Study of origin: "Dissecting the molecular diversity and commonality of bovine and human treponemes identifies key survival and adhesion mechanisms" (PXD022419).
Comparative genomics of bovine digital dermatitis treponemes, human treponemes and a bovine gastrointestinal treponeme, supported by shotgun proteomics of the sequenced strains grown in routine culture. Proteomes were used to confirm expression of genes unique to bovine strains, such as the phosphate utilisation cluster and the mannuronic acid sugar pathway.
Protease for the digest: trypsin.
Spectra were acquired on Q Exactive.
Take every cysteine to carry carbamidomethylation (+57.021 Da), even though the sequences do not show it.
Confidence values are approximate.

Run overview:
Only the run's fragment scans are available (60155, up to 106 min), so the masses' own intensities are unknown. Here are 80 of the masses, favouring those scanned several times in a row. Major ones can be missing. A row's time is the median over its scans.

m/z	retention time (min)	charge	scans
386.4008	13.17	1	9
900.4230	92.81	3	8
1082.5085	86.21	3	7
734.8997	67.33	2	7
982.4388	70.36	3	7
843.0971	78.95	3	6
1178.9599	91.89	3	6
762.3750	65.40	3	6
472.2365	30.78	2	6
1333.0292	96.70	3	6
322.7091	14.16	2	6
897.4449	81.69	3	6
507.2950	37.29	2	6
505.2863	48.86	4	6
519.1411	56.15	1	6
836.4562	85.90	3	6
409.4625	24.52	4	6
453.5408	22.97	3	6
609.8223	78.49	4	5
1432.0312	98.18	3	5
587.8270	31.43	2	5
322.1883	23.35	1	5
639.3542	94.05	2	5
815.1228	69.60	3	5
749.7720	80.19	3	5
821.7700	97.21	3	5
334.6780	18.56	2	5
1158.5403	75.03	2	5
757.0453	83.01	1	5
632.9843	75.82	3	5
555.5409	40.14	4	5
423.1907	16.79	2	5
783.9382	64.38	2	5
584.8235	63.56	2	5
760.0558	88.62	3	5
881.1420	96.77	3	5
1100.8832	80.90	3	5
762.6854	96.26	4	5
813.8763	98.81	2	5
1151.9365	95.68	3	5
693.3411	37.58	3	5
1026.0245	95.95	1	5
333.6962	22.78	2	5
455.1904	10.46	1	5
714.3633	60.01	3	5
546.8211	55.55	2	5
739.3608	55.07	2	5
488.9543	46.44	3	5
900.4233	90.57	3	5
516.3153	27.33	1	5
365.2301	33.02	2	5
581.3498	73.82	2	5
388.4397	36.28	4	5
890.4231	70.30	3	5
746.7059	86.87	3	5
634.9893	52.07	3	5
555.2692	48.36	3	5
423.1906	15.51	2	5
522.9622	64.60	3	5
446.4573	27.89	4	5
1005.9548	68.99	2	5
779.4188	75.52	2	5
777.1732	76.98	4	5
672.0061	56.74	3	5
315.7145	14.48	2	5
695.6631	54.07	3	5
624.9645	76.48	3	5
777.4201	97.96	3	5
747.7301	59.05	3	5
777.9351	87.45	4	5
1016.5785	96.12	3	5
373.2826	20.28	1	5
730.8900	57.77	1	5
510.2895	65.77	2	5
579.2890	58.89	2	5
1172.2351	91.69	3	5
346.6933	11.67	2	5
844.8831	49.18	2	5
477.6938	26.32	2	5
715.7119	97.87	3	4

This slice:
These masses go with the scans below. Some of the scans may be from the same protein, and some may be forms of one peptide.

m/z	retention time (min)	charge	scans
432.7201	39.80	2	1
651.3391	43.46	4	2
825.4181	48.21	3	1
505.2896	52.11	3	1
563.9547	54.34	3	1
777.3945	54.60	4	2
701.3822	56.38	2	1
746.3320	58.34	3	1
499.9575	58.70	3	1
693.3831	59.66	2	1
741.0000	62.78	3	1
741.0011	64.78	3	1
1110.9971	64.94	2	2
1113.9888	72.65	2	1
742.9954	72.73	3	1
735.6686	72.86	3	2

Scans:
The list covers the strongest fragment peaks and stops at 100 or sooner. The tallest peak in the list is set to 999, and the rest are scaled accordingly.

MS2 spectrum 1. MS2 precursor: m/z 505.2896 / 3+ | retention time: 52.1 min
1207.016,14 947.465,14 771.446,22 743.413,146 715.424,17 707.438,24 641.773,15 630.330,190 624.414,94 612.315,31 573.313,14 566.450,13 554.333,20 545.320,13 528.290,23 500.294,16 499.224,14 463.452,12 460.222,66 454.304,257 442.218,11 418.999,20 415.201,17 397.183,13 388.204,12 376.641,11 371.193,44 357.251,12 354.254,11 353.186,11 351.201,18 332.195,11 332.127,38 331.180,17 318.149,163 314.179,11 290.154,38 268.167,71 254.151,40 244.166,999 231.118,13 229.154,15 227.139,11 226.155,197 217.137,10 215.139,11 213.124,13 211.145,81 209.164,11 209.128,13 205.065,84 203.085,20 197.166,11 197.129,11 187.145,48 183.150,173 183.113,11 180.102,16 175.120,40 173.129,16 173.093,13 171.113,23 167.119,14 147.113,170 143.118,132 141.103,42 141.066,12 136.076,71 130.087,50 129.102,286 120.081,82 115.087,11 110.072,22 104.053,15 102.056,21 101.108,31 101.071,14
Matches: {"KMAEIGIM[Oxidation]GIPIPK": 0.99}
Protein: Cyclohex-1-ene-1-carbonyl-CoA dehydrogenase (bcd, A0A0B7GY05, Treponema phagedenis)
Fragment matches: 101.108 (a1), 102.056 (E immonium), 104.053 (M immonium), 129.102 (y1-H2O), 130.087 (y1-NH3), 143.118 (internal-IG-CO), 147.113 (y1), 171.113 (internal-IG), 183.150 (internal-IP-CO), 203.085 (internal-MA), 205.065 (internal-M[Oxidation]G), 211.145 (internal-IP), 226.155 (y2-H2O), 227.139 (y2-NH3), 244.166 (y2), 268.167 (internal-GIP), 318.149 (internal-GIM[Oxidation]), 331.180 (b3), 332.127 (internal-MAE), 357.251 (y3), 371.193 (internal-AEIG), 415.201 (internal-M[Oxidation]GIP), 442.218 (b4-H2O), 454.304 (y4), 460.222 (b4), 573.313 (b5), 612.315 (b6-H2O), 624.414 (y6), 630.330 (b6), 715.424 (a7), 743.413 (b7), 771.446 (y7), 947.465 (b9)

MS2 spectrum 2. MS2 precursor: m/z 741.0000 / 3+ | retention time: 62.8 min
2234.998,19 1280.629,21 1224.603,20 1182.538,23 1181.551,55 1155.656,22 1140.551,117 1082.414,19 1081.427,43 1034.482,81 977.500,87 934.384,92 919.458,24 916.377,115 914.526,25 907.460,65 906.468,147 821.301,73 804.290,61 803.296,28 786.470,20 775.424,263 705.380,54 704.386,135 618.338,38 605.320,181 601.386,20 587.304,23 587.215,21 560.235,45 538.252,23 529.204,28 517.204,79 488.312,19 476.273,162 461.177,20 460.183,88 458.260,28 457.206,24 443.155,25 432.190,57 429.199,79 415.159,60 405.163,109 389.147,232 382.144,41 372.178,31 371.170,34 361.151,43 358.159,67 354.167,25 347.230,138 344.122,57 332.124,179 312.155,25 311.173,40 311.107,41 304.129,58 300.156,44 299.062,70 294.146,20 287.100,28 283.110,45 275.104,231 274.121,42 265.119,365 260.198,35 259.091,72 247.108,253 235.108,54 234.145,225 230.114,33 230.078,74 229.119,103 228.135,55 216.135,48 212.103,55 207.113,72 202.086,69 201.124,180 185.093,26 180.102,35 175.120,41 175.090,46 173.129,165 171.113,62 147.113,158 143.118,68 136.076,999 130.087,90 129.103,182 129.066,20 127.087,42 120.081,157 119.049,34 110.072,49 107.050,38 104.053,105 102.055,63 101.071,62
Matches: {"EYGGAGGDNLM[Oxidation]YAMAVEELSK": 0.99}
Protein: Cyclohex-1-ene-1-carbonyl-CoA dehydrogenase (bcd, A0A0B7GY05, Treponema phagedenis)
Fragment matches: 101.071 (internal-GA-CO), 102.055 (a1), 104.053 (M immonium), 129.066 (internal-GA), 129.103 (y1-H2O), 130.087 (y1-NH3), 136.076 (Y immonium), 143.118 (internal-AV-CO), 147.113 (y1), 171.113 (internal-AV), 173.129 (internal-LS-CO), 201.124 (internal-LS), 207.113 (internal-YA-CO), 216.135 (y2-H2O), 228.135 (internal-NL), 229.119 (internal-VE), 230.078 (internal-DN), 234.145 (y2), 235.108 (internal-YA), 259.091 (internal-EE), 265.119 (a2), 274.121 (internal-AMA), 275.104 (b2-H2O), 283.110 (internal-M[Oxidation]Y-CO), 287.100 (internal-GDN), 300.156 (internal-AVE), 311.107 (internal-M[Oxidation]Y), 332.124 (b3-H2O), 344.122 (internal-GGDN), 347.230 (y3), 354.167 (internal-EEL-H2O), 358.159 (internal-VEE), 372.178 (internal-EEL), 382.144 (internal-M[Oxidation]YA), 389.147 (b4-H2O), 429.199 (internal-AVEE), 458.260 (y4-H2O), 460.183 (b5-H2O), 476.273 (y4), 517.204 (b6-H2O), 587.304 (y5-H2O), 605.320 (y5), 704.386 (y6), 775.424 (y7), 803.296 (b9-H2O), 804.290 (b9-NH3), 821.301 (b9), 906.468 (y8), 916.377 (b10-H2O), 934.384 (b10), 977.500 (y9), 1081.427 (b11), 1140.551 (y10)

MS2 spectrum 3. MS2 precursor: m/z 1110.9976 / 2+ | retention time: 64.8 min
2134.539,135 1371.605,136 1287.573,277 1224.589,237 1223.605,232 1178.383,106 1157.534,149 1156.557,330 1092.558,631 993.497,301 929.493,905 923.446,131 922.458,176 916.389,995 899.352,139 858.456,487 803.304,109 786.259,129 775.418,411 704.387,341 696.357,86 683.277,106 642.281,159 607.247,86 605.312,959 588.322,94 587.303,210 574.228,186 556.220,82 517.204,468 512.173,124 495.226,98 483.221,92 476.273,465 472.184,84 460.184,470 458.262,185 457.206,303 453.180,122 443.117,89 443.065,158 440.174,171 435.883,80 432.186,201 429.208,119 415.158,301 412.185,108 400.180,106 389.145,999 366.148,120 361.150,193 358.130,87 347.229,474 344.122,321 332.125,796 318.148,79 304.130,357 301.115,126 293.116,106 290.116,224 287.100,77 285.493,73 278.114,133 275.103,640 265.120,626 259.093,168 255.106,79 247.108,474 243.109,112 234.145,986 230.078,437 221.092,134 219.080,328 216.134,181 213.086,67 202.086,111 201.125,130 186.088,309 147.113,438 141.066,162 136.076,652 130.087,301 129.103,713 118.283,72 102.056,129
Same neutral mass as scan 2, in a different charge state, but 2 min later. A modification may sit on another residue here, which would move the fragments between the two sites. Recurring here: that scan's y1, y2, y3, y4, y5, y6 and y7.
Matches: {"EYGGAGGDNLMYAM[Oxidation]AVEELSK": 0.99}
Protein: Cyclohex-1-ene-1-carbonyl-CoA dehydrogenase (bcd, A0A0B7GY05, Treponema phagedenis)
Fragment matches: 102.056 (a1), 129.103 (y1-H2O), 130.087 (y1-NH3), 136.076 (Y immonium), 147.113 (y1), 186.088 (internal-GGA), 201.125 (internal-LS), 216.134 (y2-H2O), 219.080 (internal-AM[Oxidation]), 221.092 (internal-YG), 230.078 (internal-DN), 234.145 (y2), 243.109 (internal-GGAG), 259.093 (internal-EE), 265.120 (a2), 275.103 (b2-H2O), 278.114 (internal-YGG), 287.100 (internal-GDN), 290.116 (internal-AM[Oxidation]A), 293.116 (b2), 301.115 (internal-AGGD), 318.148 (internal-M[Oxidation]AV), 332.125 (b3-H2O), 344.122 (internal-GGDN), 347.229 (y3), 366.148 (internal-MYA), 389.145 (b4-H2O), 453.180 (internal-YAM[Oxidation]A), 458.262 (y4-H2O), 460.184 (b5-H2O), 476.273 (y4), 517.204 (b6-H2O), 574.228 (b7-H2O), 587.303 (y5-H2O), 605.312 (y5), 704.387 (y6), 775.418 (y7), 803.304 (b9-H2O), 858.456 (y8-CH4SO), 916.389 (b10-H2O), 922.458 (y8), 929.493 (y9-CH4SO), 993.497 (y9), 1092.558 (y10-CH4SO), 1156.557 (y10), 1223.605 (y11-CH4SO)

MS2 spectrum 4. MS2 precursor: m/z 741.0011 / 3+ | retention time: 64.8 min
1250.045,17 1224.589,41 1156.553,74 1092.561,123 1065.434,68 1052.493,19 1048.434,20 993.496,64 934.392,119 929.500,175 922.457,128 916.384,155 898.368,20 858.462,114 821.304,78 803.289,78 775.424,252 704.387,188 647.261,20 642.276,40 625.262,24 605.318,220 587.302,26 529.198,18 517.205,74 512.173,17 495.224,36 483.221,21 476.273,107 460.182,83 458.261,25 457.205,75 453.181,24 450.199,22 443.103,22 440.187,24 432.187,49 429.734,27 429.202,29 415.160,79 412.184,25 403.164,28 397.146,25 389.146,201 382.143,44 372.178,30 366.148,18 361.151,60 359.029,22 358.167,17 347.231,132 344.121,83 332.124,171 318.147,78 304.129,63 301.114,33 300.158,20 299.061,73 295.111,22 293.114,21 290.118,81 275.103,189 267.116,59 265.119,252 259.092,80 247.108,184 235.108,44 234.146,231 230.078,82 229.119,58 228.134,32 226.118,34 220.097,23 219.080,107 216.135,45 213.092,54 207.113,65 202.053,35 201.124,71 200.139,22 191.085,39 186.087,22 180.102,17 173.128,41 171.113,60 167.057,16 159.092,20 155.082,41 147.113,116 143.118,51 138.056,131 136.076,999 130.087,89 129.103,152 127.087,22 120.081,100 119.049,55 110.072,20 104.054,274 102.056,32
Same neutral mass as scan 3, at another charge and at about the same time. Recurring here: scan 3's y3, y4, y5, y6, y7, y8, y9 and y10.
Matches: {"EYGGAGGDNLMYAM[Oxidation]AVEELSK": 0.99}
Protein: Cyclohex-1-ene-1-carbonyl-CoA dehydrogenase (bcd, A0A0B7GY05, Treponema phagedenis)
Fragment matches: 102.056 (a1), 104.054 (M immonium), 129.103 (y1-H2O), 130.087 (y1-NH3), 136.076 (Y immonium), 143.118 (internal-AV-CO), 147.113 (y1), 171.113 (internal-AV), 173.128 (internal-LS-CO), 186.087 (internal-GGA), 191.085 (internal-AM[Oxidation]-CO), 200.139 (internal-NL-CO), 201.124 (internal-LS), 207.113 (internal-YA-CO), 216.135 (y2-H2O), 219.080 (internal-AM[Oxidation]), 228.134 (internal-NL), 229.119 (internal-VE), 230.078 (internal-DN), 234.146 (y2), 235.108 (internal-YA), 259.092 (internal-EE), 265.119 (a2), 267.116 (internal-MY-CO), 275.103 (b2-H2O), 290.118 (internal-AM[Oxidation]A), 293.114 (b2), 295.111 (internal-MY), 300.158 (internal-AVE), 301.114 (internal-AGGD), 318.147 (internal-M[Oxidation]AV), 332.124 (b3-H2O), 344.121 (internal-GGDN), 347.231 (y3), 366.148 (internal-MYA), 372.178 (internal-EEL), 382.143 (internal-YAM[Oxidation]), 389.146 (b4-H2O), 429.202 (internal-AVEE), 453.181 (internal-YAM[Oxidation]A), 458.261 (y4-H2O), 460.182 (b5-H2O), 476.273 (y4), 517.205 (b6-H2O), 587.302 (y5-H2O), 605.318 (y5), 704.387 (y6), 775.424 (y7), 803.289 (b9-H2O), 821.304 (b9), 858.462 (y8-CH4SO), 916.384 (b10-H2O), 922.457 (y8), 929.500 (y9-CH4SO), 934.392 (b10), 993.496 (y9), 1065.434 (b11), 1092.561 (y10-CH4SO), 1156.553 (y10)

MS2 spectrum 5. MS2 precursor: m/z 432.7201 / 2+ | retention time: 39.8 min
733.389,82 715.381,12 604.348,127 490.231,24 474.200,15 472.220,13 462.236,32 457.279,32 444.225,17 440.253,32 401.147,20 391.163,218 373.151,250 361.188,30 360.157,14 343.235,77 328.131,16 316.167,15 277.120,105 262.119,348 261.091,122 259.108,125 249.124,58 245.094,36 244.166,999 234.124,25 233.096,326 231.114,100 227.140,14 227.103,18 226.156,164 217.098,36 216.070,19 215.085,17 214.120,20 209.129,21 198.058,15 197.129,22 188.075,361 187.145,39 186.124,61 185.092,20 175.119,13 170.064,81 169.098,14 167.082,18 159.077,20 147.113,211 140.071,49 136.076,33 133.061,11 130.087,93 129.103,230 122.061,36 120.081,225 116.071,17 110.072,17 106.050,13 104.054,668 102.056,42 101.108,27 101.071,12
Matches: {"MEFNVPK": 0.99}
Protein: Cyclohex-1-ene-1-carbonyl-CoA dehydrogenase (bcd, A0A0B7GY05, Treponema phagedenis)
Fragment matches: 101.108 (K immonium), 102.056 (E immonium), 104.054 (M immonium), 120.081 (F immonium), 129.103 (y1-H2O), 130.087 (y1-NH3), 147.113 (y1), 186.124 (internal-NV-CO), 197.129 (internal-VP), 214.120 (internal-NV), 226.156 (y2-H2O), 227.140 (y2-NH3), 233.096 (a2), 234.124 (internal-FN-CO), 244.166 (y2), 249.124 (internal-EF-CO), 259.108 (internal-EF-H2O), 261.091 (b2), 262.119 (internal-FN), 277.120 (internal-EF), 343.235 (y3), 361.188 (internal-FNV), 373.151 (internal-EFN-H2O), 391.163 (internal-EFN), 440.253 (y4-NH3), 457.279 (y4), 490.231 (internal-EFNV), 604.348 (y5), 715.381 (y6-H2O), 733.389 (y6)

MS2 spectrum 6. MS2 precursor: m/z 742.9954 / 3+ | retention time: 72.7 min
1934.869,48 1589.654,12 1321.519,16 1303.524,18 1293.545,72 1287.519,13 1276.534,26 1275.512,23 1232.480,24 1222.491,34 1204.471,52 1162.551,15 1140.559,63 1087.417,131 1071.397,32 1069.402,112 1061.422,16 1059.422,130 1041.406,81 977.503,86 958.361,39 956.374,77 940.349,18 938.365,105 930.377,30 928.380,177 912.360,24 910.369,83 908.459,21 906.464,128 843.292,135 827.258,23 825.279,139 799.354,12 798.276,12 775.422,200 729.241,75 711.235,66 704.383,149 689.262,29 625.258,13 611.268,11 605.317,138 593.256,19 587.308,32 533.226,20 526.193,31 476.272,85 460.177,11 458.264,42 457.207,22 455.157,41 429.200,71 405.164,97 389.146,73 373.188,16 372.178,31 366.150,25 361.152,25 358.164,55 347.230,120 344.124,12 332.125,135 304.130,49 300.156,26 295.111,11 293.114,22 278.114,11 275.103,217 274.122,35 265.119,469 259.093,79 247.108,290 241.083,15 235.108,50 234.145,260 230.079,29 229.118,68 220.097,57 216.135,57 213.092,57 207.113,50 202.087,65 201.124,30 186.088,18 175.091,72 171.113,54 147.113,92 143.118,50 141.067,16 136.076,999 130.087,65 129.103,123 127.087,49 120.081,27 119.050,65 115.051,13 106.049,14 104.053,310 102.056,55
Compared with scan 4, the neutral mass is about 5.98 Da heavier. Shared peaks include scan 4's b2, y1, y2, y3, y4, y5, y6 and y7.
Matches: {"EYGGAGGDNLMYAMAVEELSK and a sodium ion in place of a proton (+21.982 Da), position not fixed by the fragments": 0.90}
Protein: Cyclohex-1-ene-1-carbonyl-CoA dehydrogenase (bcd, A0A0B7GY05, Treponema phagedenis)
Fragment matches: 102.056 (a1), 104.053 (M immonium), 115.051 (internal-GG), 129.103 (y1-H2O), 130.087 (y1-NH3), 136.076 (Y immonium), 143.118 (internal-AV-CO), 147.113 (y1), 171.113 (internal-AV), 186.088 (internal-GGA), 201.124 (internal-LS), 207.113 (internal-YA-CO), 216.135 (y2-H2O), 229.118 (internal-VE), 234.145 (y2), 235.108 (internal-YA), 241.083 (internal-EE-H2O), 259.093 (internal-EE), 265.119 (a2), 274.122 (internal-AMA), 275.103 (b2-H2O), 278.114 (internal-YGG), 293.114 (b2), 295.111 (internal-MY), 300.156 (internal-AVE), 332.125 (b3-H2O), 347.230 (y3), 358.164 (internal-VEE), 366.150 (internal-MYA), 372.178 (internal-EEL), 389.146 (b4-H2O), 429.200 (internal-AVEE), 458.264 (y4-H2O), 476.272 (y4), 587.308 (y5-H2O), 605.317 (y5), 704.383 (y6), 711.235 (b8-H2O), 729.241 (b8), 775.422 (y7), 825.279 (b9-H2O), 843.292 (b9), 906.464 (y8), 928.380 (a10), 938.365 (b10-H2O), 956.374 (b10), 977.503 (y9), 1059.422 (a11), 1069.402 (b11-H2O), 1087.417 (b11), 1140.559 (y10), 1232.480 (b12-H2O), 1321.519 (b13), 1934.869 (y19)

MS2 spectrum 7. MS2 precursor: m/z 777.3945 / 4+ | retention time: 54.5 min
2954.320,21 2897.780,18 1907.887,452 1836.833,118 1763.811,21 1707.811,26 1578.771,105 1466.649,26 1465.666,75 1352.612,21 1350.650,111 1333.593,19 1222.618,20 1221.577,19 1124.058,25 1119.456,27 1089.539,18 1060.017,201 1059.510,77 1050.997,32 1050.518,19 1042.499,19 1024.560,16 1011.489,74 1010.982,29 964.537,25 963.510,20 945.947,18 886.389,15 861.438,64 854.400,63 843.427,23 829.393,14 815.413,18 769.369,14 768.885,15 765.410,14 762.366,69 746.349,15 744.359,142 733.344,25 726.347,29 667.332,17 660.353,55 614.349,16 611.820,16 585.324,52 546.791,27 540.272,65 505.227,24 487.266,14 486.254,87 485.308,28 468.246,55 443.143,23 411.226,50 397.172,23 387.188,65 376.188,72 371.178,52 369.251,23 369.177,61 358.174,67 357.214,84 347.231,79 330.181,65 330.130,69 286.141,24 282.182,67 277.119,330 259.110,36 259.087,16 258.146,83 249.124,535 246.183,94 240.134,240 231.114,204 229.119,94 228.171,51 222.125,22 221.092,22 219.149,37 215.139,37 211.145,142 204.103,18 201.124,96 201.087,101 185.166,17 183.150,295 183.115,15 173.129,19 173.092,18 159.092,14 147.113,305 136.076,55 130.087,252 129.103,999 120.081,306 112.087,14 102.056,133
Matches: {"EFVEKEVKPLAEEIDEEERFPSETVK": 0.99}
Protein: Cyclohex-1-ene-1-carbonyl-CoA dehydrogenase (bcd, A0A0B7GY05, Treponema phagedenis)
Fragment matches: 102.056 (a1), 112.087 (R-NH3 immonium), 120.081 (F immonium), 129.103 (y1-H2O), 130.087 (y1-NH3), 147.113 (y1), 173.092 (internal-AE-CO), 173.129 (internal-TV-CO), 183.115 (internal-TV-H2O), 183.150 (internal-PL-CO), 201.087 (internal-AE), 201.124 (internal-TV), 211.145 (internal-PL), 228.171 (y2-H2O), 229.119 (internal-VE), 240.134 (internal-EK-H2O), 246.183 (y2), 249.124 (a2), 258.146 (internal-EK), 259.110 (b2-H2O), 277.119 (b2), 282.182 (internal-PLA), 330.130 (internal-AEE), 347.231 (y3), 357.214 (internal-VEK), 358.174 (b3-H2O), 369.177 (internal-EKE-H2O), 376.188 (b3), 387.188 (internal-EKE), 411.226 (internal-PLAE), 485.308 (internal-KEVK), 486.254 (b8-H2O++), 505.227 (b4), 546.791 (y9++), 660.353 (y6), 733.344 (y12++), 744.359 (b6-H2O), 762.366 (b6), 843.427 (b7-H2O), 854.400 (y14++), 861.438 (b7), 945.947 (y16-NH3++), 963.510 (y8), 1010.982 (y17++), 1050.518 (y18-H2O++), 1050.997 (y18-NH3++), 1059.510 (y18++), 1350.650 (y11), 1465.666 (y12), 1578.771 (y13), 1707.811 (y14), 1836.833 (y15), 1907.887 (y16)

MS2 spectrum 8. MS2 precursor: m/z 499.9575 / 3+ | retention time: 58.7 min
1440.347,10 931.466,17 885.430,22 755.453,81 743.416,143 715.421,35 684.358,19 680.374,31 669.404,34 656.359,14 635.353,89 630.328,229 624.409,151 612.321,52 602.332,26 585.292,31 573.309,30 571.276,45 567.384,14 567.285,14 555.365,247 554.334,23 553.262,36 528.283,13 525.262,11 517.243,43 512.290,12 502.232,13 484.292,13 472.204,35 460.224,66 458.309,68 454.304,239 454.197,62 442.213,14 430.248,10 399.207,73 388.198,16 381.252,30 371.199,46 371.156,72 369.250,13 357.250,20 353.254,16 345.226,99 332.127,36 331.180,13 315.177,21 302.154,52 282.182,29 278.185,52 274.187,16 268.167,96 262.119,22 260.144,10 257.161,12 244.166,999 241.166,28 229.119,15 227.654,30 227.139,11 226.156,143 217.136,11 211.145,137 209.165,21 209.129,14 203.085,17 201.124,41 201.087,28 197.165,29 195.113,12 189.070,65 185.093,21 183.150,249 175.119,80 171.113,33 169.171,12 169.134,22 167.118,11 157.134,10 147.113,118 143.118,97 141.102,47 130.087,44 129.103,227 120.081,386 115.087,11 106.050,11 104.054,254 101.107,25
Against scan 1, the neutral mass is about 16.00 Da lighter. Shared peaks include that scan's b5, b6, b7, y1, y2, y3, y4 and y6. Moved by the same mass: that scan's b9 to 931.466, y7 to 755.453.
Matches: {"KMAEIGIMGIPIPK": 0.99}
Protein: Cyclohex-1-ene-1-carbonyl-CoA dehydrogenase (bcd, A0A0B7GY05, Treponema phagedenis)
Fragment matches: 101.107 (a1), 104.054 (M immonium), 129.103 (y1-H2O), 130.087 (y1-NH3), 143.118 (internal-IG-CO), 147.113 (y1), 171.113 (internal-IG), 189.070 (internal-MG), 201.087 (internal-AE), 203.085 (internal-MA), 226.156 (y2-H2O), 227.139 (y2-NH3), 227.654 (y4++), 244.166 (y2), 260.144 (b2), 268.167 (internal-GIP), 302.154 (internal-GIM), 331.180 (b3), 332.127 (internal-MAE), 357.250 (y3), 381.252 (internal-GIPI), 399.207 (internal-MGIP), 442.213 (b4-H2O), 454.304 (y4), 460.224 (b4), 567.384 (y5), 573.309 (b5), 602.332 (a6), 612.321 (b6-H2O), 624.409 (y6), 630.328 (b6), 715.421 (a7), 743.416 (b7), 755.453 (y7), 931.466 (b9)
Probably mixed in: IPSGETVFNPLAVR/3 at m/z 500.61, with 175.119 (y1), 211.145 (b2), 274.187 (y2), 345.226 (y3), 458.309 (y4), 555.365 (y5), 585.292 (b6), 669.404 (y6), 684.358 (b7)

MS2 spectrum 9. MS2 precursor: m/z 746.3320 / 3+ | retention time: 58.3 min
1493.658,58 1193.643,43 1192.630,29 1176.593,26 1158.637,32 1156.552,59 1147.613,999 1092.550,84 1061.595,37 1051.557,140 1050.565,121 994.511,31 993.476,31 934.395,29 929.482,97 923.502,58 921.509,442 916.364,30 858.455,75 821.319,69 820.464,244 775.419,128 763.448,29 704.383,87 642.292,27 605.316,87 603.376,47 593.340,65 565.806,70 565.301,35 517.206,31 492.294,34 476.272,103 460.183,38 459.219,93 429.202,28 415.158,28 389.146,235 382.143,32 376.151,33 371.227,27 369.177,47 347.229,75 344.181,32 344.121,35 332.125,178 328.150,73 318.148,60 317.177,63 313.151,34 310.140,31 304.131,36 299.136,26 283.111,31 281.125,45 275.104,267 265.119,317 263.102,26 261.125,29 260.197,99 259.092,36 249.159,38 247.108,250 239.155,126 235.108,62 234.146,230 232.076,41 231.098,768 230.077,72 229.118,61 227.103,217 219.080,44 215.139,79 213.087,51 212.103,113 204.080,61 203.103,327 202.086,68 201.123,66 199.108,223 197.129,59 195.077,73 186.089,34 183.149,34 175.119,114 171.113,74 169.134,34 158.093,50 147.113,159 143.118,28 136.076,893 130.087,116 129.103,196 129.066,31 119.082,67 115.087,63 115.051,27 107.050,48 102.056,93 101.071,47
Against scan 4, this peptide measures about 15.99 Da heavier. Recurring here: scan 4's y1, y2, y3, y4, y5, y6, y7 and y10.
Matches: {"EYGGAGGDNLM[Oxidation]YAM[Oxidation]AVEELSK": 0.99}
Protein: Cyclohex-1-ene-1-carbonyl-CoA dehydrogenase (bcd, A0A0B7GY05, Treponema phagedenis)
Fragment matches: 102.056 (a1), 129.103 (y1-H2O), 130.087 (y1-NH3), 136.076 (Y immonium), 147.113 (y1), 186.089 (internal-GGA), 230.077 (internal-GGD), 234.146 (y2), 265.119 (a2), 275.104 (b2-H2O), 318.148 (internal-M[Oxidation]AV), 332.125 (b3-H2O), 344.121 (internal-GGDN), 344.181 (y6-NH3++), 347.229 (y3), 382.143 (internal-M[Oxidation]YA), 389.146 (b4-H2O), 460.183 (b5-H2O), 476.272 (y4), 517.206 (b6-H2O), 605.316 (y5), 704.383 (y6), 775.419 (y7), 821.319 (b9), 858.455 (y8-CH4SO), 934.395 (b10), 1156.552 (y10)
Probably mixed in: TEIPETGGLTGFIR/2 at m/z 745.90, with 175.119 (y1), 231.098 (b2), 492.294 (y4), 593.340 (y5), 763.448 (y7), 820.464 (y8), 1050.565 (y10), 1147.613 (y11)

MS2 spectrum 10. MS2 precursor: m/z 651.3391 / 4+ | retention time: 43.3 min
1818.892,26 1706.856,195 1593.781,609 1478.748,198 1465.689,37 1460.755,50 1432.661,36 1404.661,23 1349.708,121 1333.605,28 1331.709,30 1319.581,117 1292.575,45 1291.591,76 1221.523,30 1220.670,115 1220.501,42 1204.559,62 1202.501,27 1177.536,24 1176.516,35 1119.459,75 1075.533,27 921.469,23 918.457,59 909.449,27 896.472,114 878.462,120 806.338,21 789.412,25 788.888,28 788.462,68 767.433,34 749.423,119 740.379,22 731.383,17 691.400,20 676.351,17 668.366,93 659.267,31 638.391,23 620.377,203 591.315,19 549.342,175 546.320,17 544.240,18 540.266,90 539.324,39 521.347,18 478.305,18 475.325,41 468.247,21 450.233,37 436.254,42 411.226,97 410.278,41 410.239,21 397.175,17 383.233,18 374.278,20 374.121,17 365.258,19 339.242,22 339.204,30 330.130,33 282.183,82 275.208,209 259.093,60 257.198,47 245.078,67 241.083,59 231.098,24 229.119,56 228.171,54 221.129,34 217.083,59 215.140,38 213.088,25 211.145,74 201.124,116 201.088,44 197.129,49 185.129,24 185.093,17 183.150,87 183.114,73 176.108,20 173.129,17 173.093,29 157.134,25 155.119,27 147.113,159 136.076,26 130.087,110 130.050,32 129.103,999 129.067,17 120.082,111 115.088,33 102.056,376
Matches: {"EVKPLAEEIDEEERFPSETVKK": 0.99}
Protein: Cyclohex-1-ene-1-carbonyl-CoA dehydrogenase (bcd, A0A0B7GY05, Treponema phagedenis)
Fragment matches: 102.056 (a1), 120.082 (F immonium), 129.103 (y1-H2O), 130.087 (y1-NH3), 147.113 (y1), 157.134 (internal-LA-CO), 173.093 (internal-AE-CO), 183.150 (internal-PL-CO), 185.093 (internal-PS), 185.129 (internal-LA), 201.088 (internal-AE), 201.124 (a2), 211.145 (internal-PL), 213.088 (internal-ET-H2O), 217.083 (internal-SE), 228.171 (internal-VK), 229.119 (b2), 231.098 (internal-ET), 241.083 (internal-EE-H2O), 245.078 (internal-DE), 257.198 (y2-H2O), 259.093 (internal-EE), 275.208 (y2), 282.183 (internal-PLA), 330.130 (internal-AEE), 339.204 (b3-H2O), 339.242 (internal-KPL), 374.121 (internal-DEE), 374.278 (y3), 410.278 (internal-KPLA), 411.226 (internal-PLAE), 436.254 (b4-H2O), 475.325 (y4), 540.266 (internal-PLAEE), 544.240 (internal-EEER), 546.320 (y9++), 549.342 (b5-H2O), 620.377 (b6-H2O), 638.391 (b6), 691.400 (y6), 749.423 (b7-H2O), 767.433 (b7), 788.888 (y13-NH3++), 878.462 (b8-H2O), 896.472 (b8), 909.449 (y15-H2O++), 918.457 (y15++), 1220.670 (y10), 1331.709 (y11-H2O), 1349.708 (y11), 1460.755 (y12-H2O), 1478.748 (y12), 1593.781 (y13), 1706.856 (y14), 1818.892 (y15-NH3)

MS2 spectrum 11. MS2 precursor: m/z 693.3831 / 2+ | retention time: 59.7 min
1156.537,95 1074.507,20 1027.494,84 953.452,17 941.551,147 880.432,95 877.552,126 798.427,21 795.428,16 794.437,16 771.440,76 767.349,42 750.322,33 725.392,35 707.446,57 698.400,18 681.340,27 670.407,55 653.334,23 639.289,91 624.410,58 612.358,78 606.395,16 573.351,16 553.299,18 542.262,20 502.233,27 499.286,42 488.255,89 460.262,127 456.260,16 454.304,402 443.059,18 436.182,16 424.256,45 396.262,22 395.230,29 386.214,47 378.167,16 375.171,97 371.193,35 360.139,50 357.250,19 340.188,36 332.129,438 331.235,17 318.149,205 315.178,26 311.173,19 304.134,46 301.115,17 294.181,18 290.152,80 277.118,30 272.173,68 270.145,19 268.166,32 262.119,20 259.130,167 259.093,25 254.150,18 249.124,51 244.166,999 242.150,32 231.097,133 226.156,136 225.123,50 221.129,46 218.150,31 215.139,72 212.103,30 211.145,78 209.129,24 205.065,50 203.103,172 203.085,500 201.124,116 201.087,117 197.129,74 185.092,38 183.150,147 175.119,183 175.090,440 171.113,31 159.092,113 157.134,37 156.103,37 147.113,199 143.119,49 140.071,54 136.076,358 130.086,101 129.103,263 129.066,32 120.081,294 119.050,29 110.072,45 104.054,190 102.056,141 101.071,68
Against scan 1, the neutral mass is about 128.10 Da lighter. Recurring here: that scan's y1, y2, y3, y4, y6 and y7. Shifted by that mass: that scan's b3 to 203.085 (b2 here), b4 to 332.129 (b3 here), b6 to 502.233 (b5 here).
Matches: {"MAEIGIM[Oxidation]GIPIPK": 0.99}
Protein: Cyclohex-1-ene-1-carbonyl-CoA dehydrogenase (bcd, A0A0B7GY05, Treponema phagedenis)
Fragment matches: 102.056 (E immonium), 104.054 (M immonium), 129.103 (y1-H2O), 130.086 (y1-NH3), 147.113 (y1), 175.090 (a2), 203.085 (b2), 226.156 (y2-H2O), 244.166 (y2), 268.166 (internal-GIP), 304.134 (a3), 318.149 (internal-GIM[Oxidation]), 332.129 (b3), 357.250 (y3), 371.193 (internal-AEIG), 375.171 (internal-GIM[Oxidation]G), 454.304 (y4), 502.233 (b5), 624.410 (y6), 707.446 (y7-CH4SO), 771.440 (y7), 877.552 (y9-CH4SO), 941.551 (y9)
Probably mixed in: TEEFLQWYDR/2 at m/z 693.82, with 175.119 (y1), 231.097 (b2), 360.139 (b3), 639.289 (y4), 767.349 (y5), 880.432 (y6), 1156.537 (y8)

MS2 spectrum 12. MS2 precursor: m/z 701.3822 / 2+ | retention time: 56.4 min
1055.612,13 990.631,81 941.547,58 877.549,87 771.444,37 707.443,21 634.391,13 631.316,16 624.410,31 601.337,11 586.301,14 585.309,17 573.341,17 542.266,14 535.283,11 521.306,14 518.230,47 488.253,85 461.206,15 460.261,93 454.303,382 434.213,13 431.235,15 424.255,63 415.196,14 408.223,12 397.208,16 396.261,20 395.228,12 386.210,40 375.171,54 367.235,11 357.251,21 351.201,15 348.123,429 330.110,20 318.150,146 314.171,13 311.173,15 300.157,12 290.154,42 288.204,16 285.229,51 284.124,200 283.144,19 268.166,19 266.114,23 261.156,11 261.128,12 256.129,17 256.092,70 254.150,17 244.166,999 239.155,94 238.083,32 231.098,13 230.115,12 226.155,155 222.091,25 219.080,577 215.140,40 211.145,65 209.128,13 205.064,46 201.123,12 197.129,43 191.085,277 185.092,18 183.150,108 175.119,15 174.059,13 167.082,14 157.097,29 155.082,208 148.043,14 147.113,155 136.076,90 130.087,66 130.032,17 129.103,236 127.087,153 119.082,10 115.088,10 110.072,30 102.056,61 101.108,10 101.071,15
Against scan 11, this peptide measures about 16.00 Da heavier. The peaks in common include scan 11's y1, y2, y3, y4, y6, y7 and y9. Moved by the same mass: that scan's b2 to 219.080, b3 to 348.123, b5 to 518.230.
Matches: {"M[Oxidation]AEIGIM[Oxidation]GIPIPK": 0.99}
Protein: Cyclohex-1-ene-1-carbonyl-CoA dehydrogenase (bcd, A0A0B7GY05, Treponema phagedenis)
Fragment matches: 101.108 (K immonium), 102.056 (E immonium), 129.103 (y1-H2O), 130.087 (y1-NH3), 147.113 (y1), 155.082 (b2-CH4SO), 183.150 (internal-IP-CO), 191.085 (a2), 205.064 (internal-M[Oxidation]G), 211.145 (internal-IP), 219.080 (b2), 226.155 (y2-H2O), 244.166 (y2), 261.128 (internal-IM[Oxidation]), 268.166 (internal-GIP), 284.124 (b3-CH4SO), 300.157 (internal-EIG), 314.171 (internal-AEI), 318.150 (internal-GIM[Oxidation]), 330.110 (b3-H2O), 348.123 (b3), 357.251 (y3), 375.171 (internal-GIM[Oxidation]G), 397.208 (b4-CH4SO), 431.235 (internal-IGIM[Oxidation]), 454.303 (y4), 461.206 (b4), 518.230 (b5), 624.410 (y6), 631.316 (b6), 707.443 (y7-CH4SO), 771.444 (y7), 877.549 (y9-CH4SO), 941.547 (y9), 990.631 (y10-CH4SO)

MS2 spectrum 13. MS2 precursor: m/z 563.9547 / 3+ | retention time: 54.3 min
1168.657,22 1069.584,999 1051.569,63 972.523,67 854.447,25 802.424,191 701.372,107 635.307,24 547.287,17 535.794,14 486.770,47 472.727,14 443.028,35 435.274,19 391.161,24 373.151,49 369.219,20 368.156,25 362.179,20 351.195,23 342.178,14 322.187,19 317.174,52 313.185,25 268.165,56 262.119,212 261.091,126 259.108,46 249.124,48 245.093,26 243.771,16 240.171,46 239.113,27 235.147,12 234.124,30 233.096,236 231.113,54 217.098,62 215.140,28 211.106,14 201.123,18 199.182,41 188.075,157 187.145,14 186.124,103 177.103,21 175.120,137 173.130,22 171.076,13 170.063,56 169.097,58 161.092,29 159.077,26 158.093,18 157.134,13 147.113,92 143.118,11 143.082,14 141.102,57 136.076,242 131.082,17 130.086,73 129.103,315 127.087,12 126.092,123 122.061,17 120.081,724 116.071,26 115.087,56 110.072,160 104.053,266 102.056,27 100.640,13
Matches: {"MEFNVPK[Acetyl]THELFR": 0.40}
Protein: Cyclohex-1-ene-1-carbonyl-CoA dehydrogenase (bcd, A0A0B7GY05, Treponema phagedenis), if the peptide is right
Fragment matches: 102.056 (E immonium), 104.053 (M immonium), 110.072 (H immonium), 120.081 (F immonium), 126.092 (K(ac)-NH3 immonium), 143.118 (K(ac) immonium), 158.093 (y1-NH3), 175.120 (y1), 233.096 (a2), 234.124 (internal-FN-CO), 239.113 (internal-TH), 240.171 (internal-PK[Acetyl]-CO), 261.091 (b2), 262.119 (internal-FN), 268.165 (internal-PK[Acetyl]), 322.187 (y2), 351.195 (y5++), 368.156 (internal-THE), 373.151 (internal-EFN-H2O), 391.161 (internal-EFN), 435.274 (y3), 486.770 (y7++), 547.287 (y4-NH3), 701.372 (y5), 802.424 (y6), 972.523 (y7), 1051.569 (y8-H2O), 1069.584 (y8), 1168.657 (y9)

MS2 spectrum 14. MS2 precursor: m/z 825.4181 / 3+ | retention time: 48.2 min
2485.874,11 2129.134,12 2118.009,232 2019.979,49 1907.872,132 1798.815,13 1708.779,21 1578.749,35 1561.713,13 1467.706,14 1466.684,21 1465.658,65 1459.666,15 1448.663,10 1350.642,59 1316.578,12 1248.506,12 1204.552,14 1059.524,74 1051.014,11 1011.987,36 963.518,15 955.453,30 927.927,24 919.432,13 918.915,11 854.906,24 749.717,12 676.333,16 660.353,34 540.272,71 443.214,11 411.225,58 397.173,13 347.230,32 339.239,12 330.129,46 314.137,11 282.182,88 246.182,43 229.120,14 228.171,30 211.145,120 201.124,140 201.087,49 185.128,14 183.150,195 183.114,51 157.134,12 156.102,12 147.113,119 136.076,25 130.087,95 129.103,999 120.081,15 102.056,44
Compared with scan 10, this peptide measures about 128.09 Da lighter. The peaks in common include scan 10's b2 and y1. Moved by the same mass: that scan's y3 to 246.182 (y2 here), y4 to 347.230 (y3 here), y12 to 1350.642 (y11 here), y13 to 1465.658 (y12 here), y14 to 1578.749 (y13 here).
Matches: {"EVKPLAEEIDEEERFPSETVK": 0.99}
Protein: Cyclohex-1-ene-1-carbonyl-CoA dehydrogenase (bcd, A0A0B7GY05, Treponema phagedenis)
Fragment matches: 102.056 (a1), 120.081 (F immonium), 129.103 (y1-H2O), 130.087 (y1-NH3), 147.113 (y1), 201.124 (a2), 228.171 (y2-H2O), 229.120 (b2), 246.182 (y2), 330.129 (internal-AEE), 339.239 (internal-KPL), 347.230 (y3), 443.214 (internal-LAEE), 660.353 (y6), 918.915 (y15++), 963.518 (y8), 1051.014 (y18-NH3++), 1059.524 (y18++), 1350.642 (y11), 1448.663 (y12-NH3), 1465.658 (y12), 1561.713 (y13-NH3), 1578.749 (y13), 1907.872 (y16), 2118.009 (y18)

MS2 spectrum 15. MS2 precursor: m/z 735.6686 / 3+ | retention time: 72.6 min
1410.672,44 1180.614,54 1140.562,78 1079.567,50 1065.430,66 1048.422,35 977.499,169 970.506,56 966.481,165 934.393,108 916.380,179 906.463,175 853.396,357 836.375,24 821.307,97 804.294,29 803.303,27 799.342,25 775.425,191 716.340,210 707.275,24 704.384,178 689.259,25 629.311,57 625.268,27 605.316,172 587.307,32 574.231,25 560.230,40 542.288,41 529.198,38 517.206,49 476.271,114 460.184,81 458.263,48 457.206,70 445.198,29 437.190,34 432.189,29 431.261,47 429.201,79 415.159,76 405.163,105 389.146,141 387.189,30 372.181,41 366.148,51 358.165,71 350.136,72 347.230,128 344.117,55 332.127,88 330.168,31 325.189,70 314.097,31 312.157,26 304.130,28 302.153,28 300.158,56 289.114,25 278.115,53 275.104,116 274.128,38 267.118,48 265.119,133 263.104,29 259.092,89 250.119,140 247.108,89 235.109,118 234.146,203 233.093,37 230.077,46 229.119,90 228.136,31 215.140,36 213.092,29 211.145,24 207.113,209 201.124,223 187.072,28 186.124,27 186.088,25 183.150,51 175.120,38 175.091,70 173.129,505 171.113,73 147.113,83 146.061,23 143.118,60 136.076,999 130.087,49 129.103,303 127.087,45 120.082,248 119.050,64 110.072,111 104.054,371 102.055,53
Relative to scan 2, this peptide measures about 15.99 Da lighter. Recurring here: that scan's y3, y4, y5, y6, y7, y8, y9 and y10. Moved by the same mass: scan 2's b11 to 1065.430.
Matches: {"EYGGAGGDNLMYAMAVEELSK": 0.99}
Protein: Cyclohex-1-ene-1-carbonyl-CoA dehydrogenase (bcd, A0A0B7GY05, Treponema phagedenis)
Fragment matches: 102.055 (a1), 104.054 (M immonium), 129.103 (y1-H2O), 130.087 (y1-NH3), 136.076 (Y immonium), 143.118 (internal-AV-CO), 147.113 (y1), 171.113 (internal-AV), 186.088 (internal-GGA), 207.113 (internal-YA-CO), 228.136 (internal-NL), 229.119 (internal-VE), 230.077 (internal-DN), 234.146 (y2), 235.109 (internal-YA), 259.092 (internal-EE), 265.119 (a2), 275.104 (b2-H2O), 278.115 (internal-YGG), 300.158 (internal-AVE), 302.153 (internal-MAV), 332.127 (b3-H2O), 347.230 (y3), 350.136 (b3), 358.165 (internal-VEE), 366.148 (internal-MYA), 372.181 (internal-EEL), 389.146 (b4-H2O), 429.201 (internal-AVEE), 437.190 (internal-YAMA), 458.263 (y4-H2O), 460.184 (b5-H2O), 476.271 (y4), 517.206 (b6-H2O), 574.231 (b7-H2O), 587.307 (y5-H2O), 605.316 (y5), 689.259 (b8-H2O), 704.384 (y6), 775.425 (y7), 803.303 (b9-H2O), 821.307 (b9), 906.463 (y8), 916.380 (b10-H2O), 934.393 (b10), 977.499 (y9), 1065.430 (b11), 1140.562 (y10)
Probably mixed in: SLEGMKPINVSFDIDDTLLHSSGYFR/4 at m/z 736.12, with 175.120 (y1), 201.124 (b2), 330.168 (b3), 387.189 (b4), 629.311 (y5), 716.340 (y6), 853.396 (y7), 966.481 (y8), 970.506 (b9), 1079.567 (y9), 1180.614 (y10), 1410.672 (y12)

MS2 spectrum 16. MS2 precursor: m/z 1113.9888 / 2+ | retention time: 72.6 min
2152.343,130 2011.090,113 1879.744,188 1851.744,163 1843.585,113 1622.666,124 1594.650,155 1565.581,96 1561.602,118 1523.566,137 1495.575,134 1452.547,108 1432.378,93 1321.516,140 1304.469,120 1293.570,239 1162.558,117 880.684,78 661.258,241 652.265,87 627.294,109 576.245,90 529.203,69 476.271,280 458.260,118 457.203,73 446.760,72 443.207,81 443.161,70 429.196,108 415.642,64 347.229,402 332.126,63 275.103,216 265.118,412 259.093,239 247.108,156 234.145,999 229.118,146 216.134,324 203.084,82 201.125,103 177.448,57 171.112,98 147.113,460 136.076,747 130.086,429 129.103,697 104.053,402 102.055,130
Matches: no confident match

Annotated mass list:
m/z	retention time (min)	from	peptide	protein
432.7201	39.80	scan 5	MEFNVPK	bcd
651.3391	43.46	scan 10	EVKPLAEEIDEEERFPSETVKK	bcd
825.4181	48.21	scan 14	EVKPLAEEIDEEERFPSETVK	bcd
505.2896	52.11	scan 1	KMAEIGIM[Oxidation]GIPIPK	bcd
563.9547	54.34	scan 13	MEFNVPK[Acetyl]THELFR (only a guess)	bcd, if the peptide is right
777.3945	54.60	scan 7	EFVEKEVKPLAEEIDEEERFPSETVK	bcd
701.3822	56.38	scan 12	M[Oxidation]AEIGIM[Oxidation]GIPIPK	bcd
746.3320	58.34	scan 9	EYGGAGGDNLM[Oxidation]YAM[Oxidation]AVEELSK	bcd
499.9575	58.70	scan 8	KMAEIGIMGIPIPK	bcd
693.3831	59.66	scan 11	MAEIGIM[Oxidation]GIPIPK	bcd
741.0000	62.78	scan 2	EYGGAGGDNLM[Oxidation]YAMAVEELSK	bcd
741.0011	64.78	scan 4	EYGGAGGDNLMYAM[Oxidation]AVEELSK	bcd
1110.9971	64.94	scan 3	EYGGAGGDNLMYAM[Oxidation]AVEELSK	bcd
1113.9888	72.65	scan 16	unassigned	-
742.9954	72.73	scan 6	EYGGAGGDNLMYAMAVEELSK with a sodium ion in place of a proton (+21.982 Da) (unlocalised)	bcd
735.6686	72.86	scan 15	EYGGAGGDNLMYAMAVEELSK	bcd

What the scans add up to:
- Scans 1, 2, 3, 4, 5, 6, 7, 8, 9, 10, 11, 12, 14 and 15: 7 peptides of Cyclohex-1-ene-1-carbonyl-CoA dehydrogenase (bcd, A0A0B7GY05, Treponema phagedenis). These scans cover residues 1-7 and 18-78 of its 381 residues. Scan 13 may belong here too.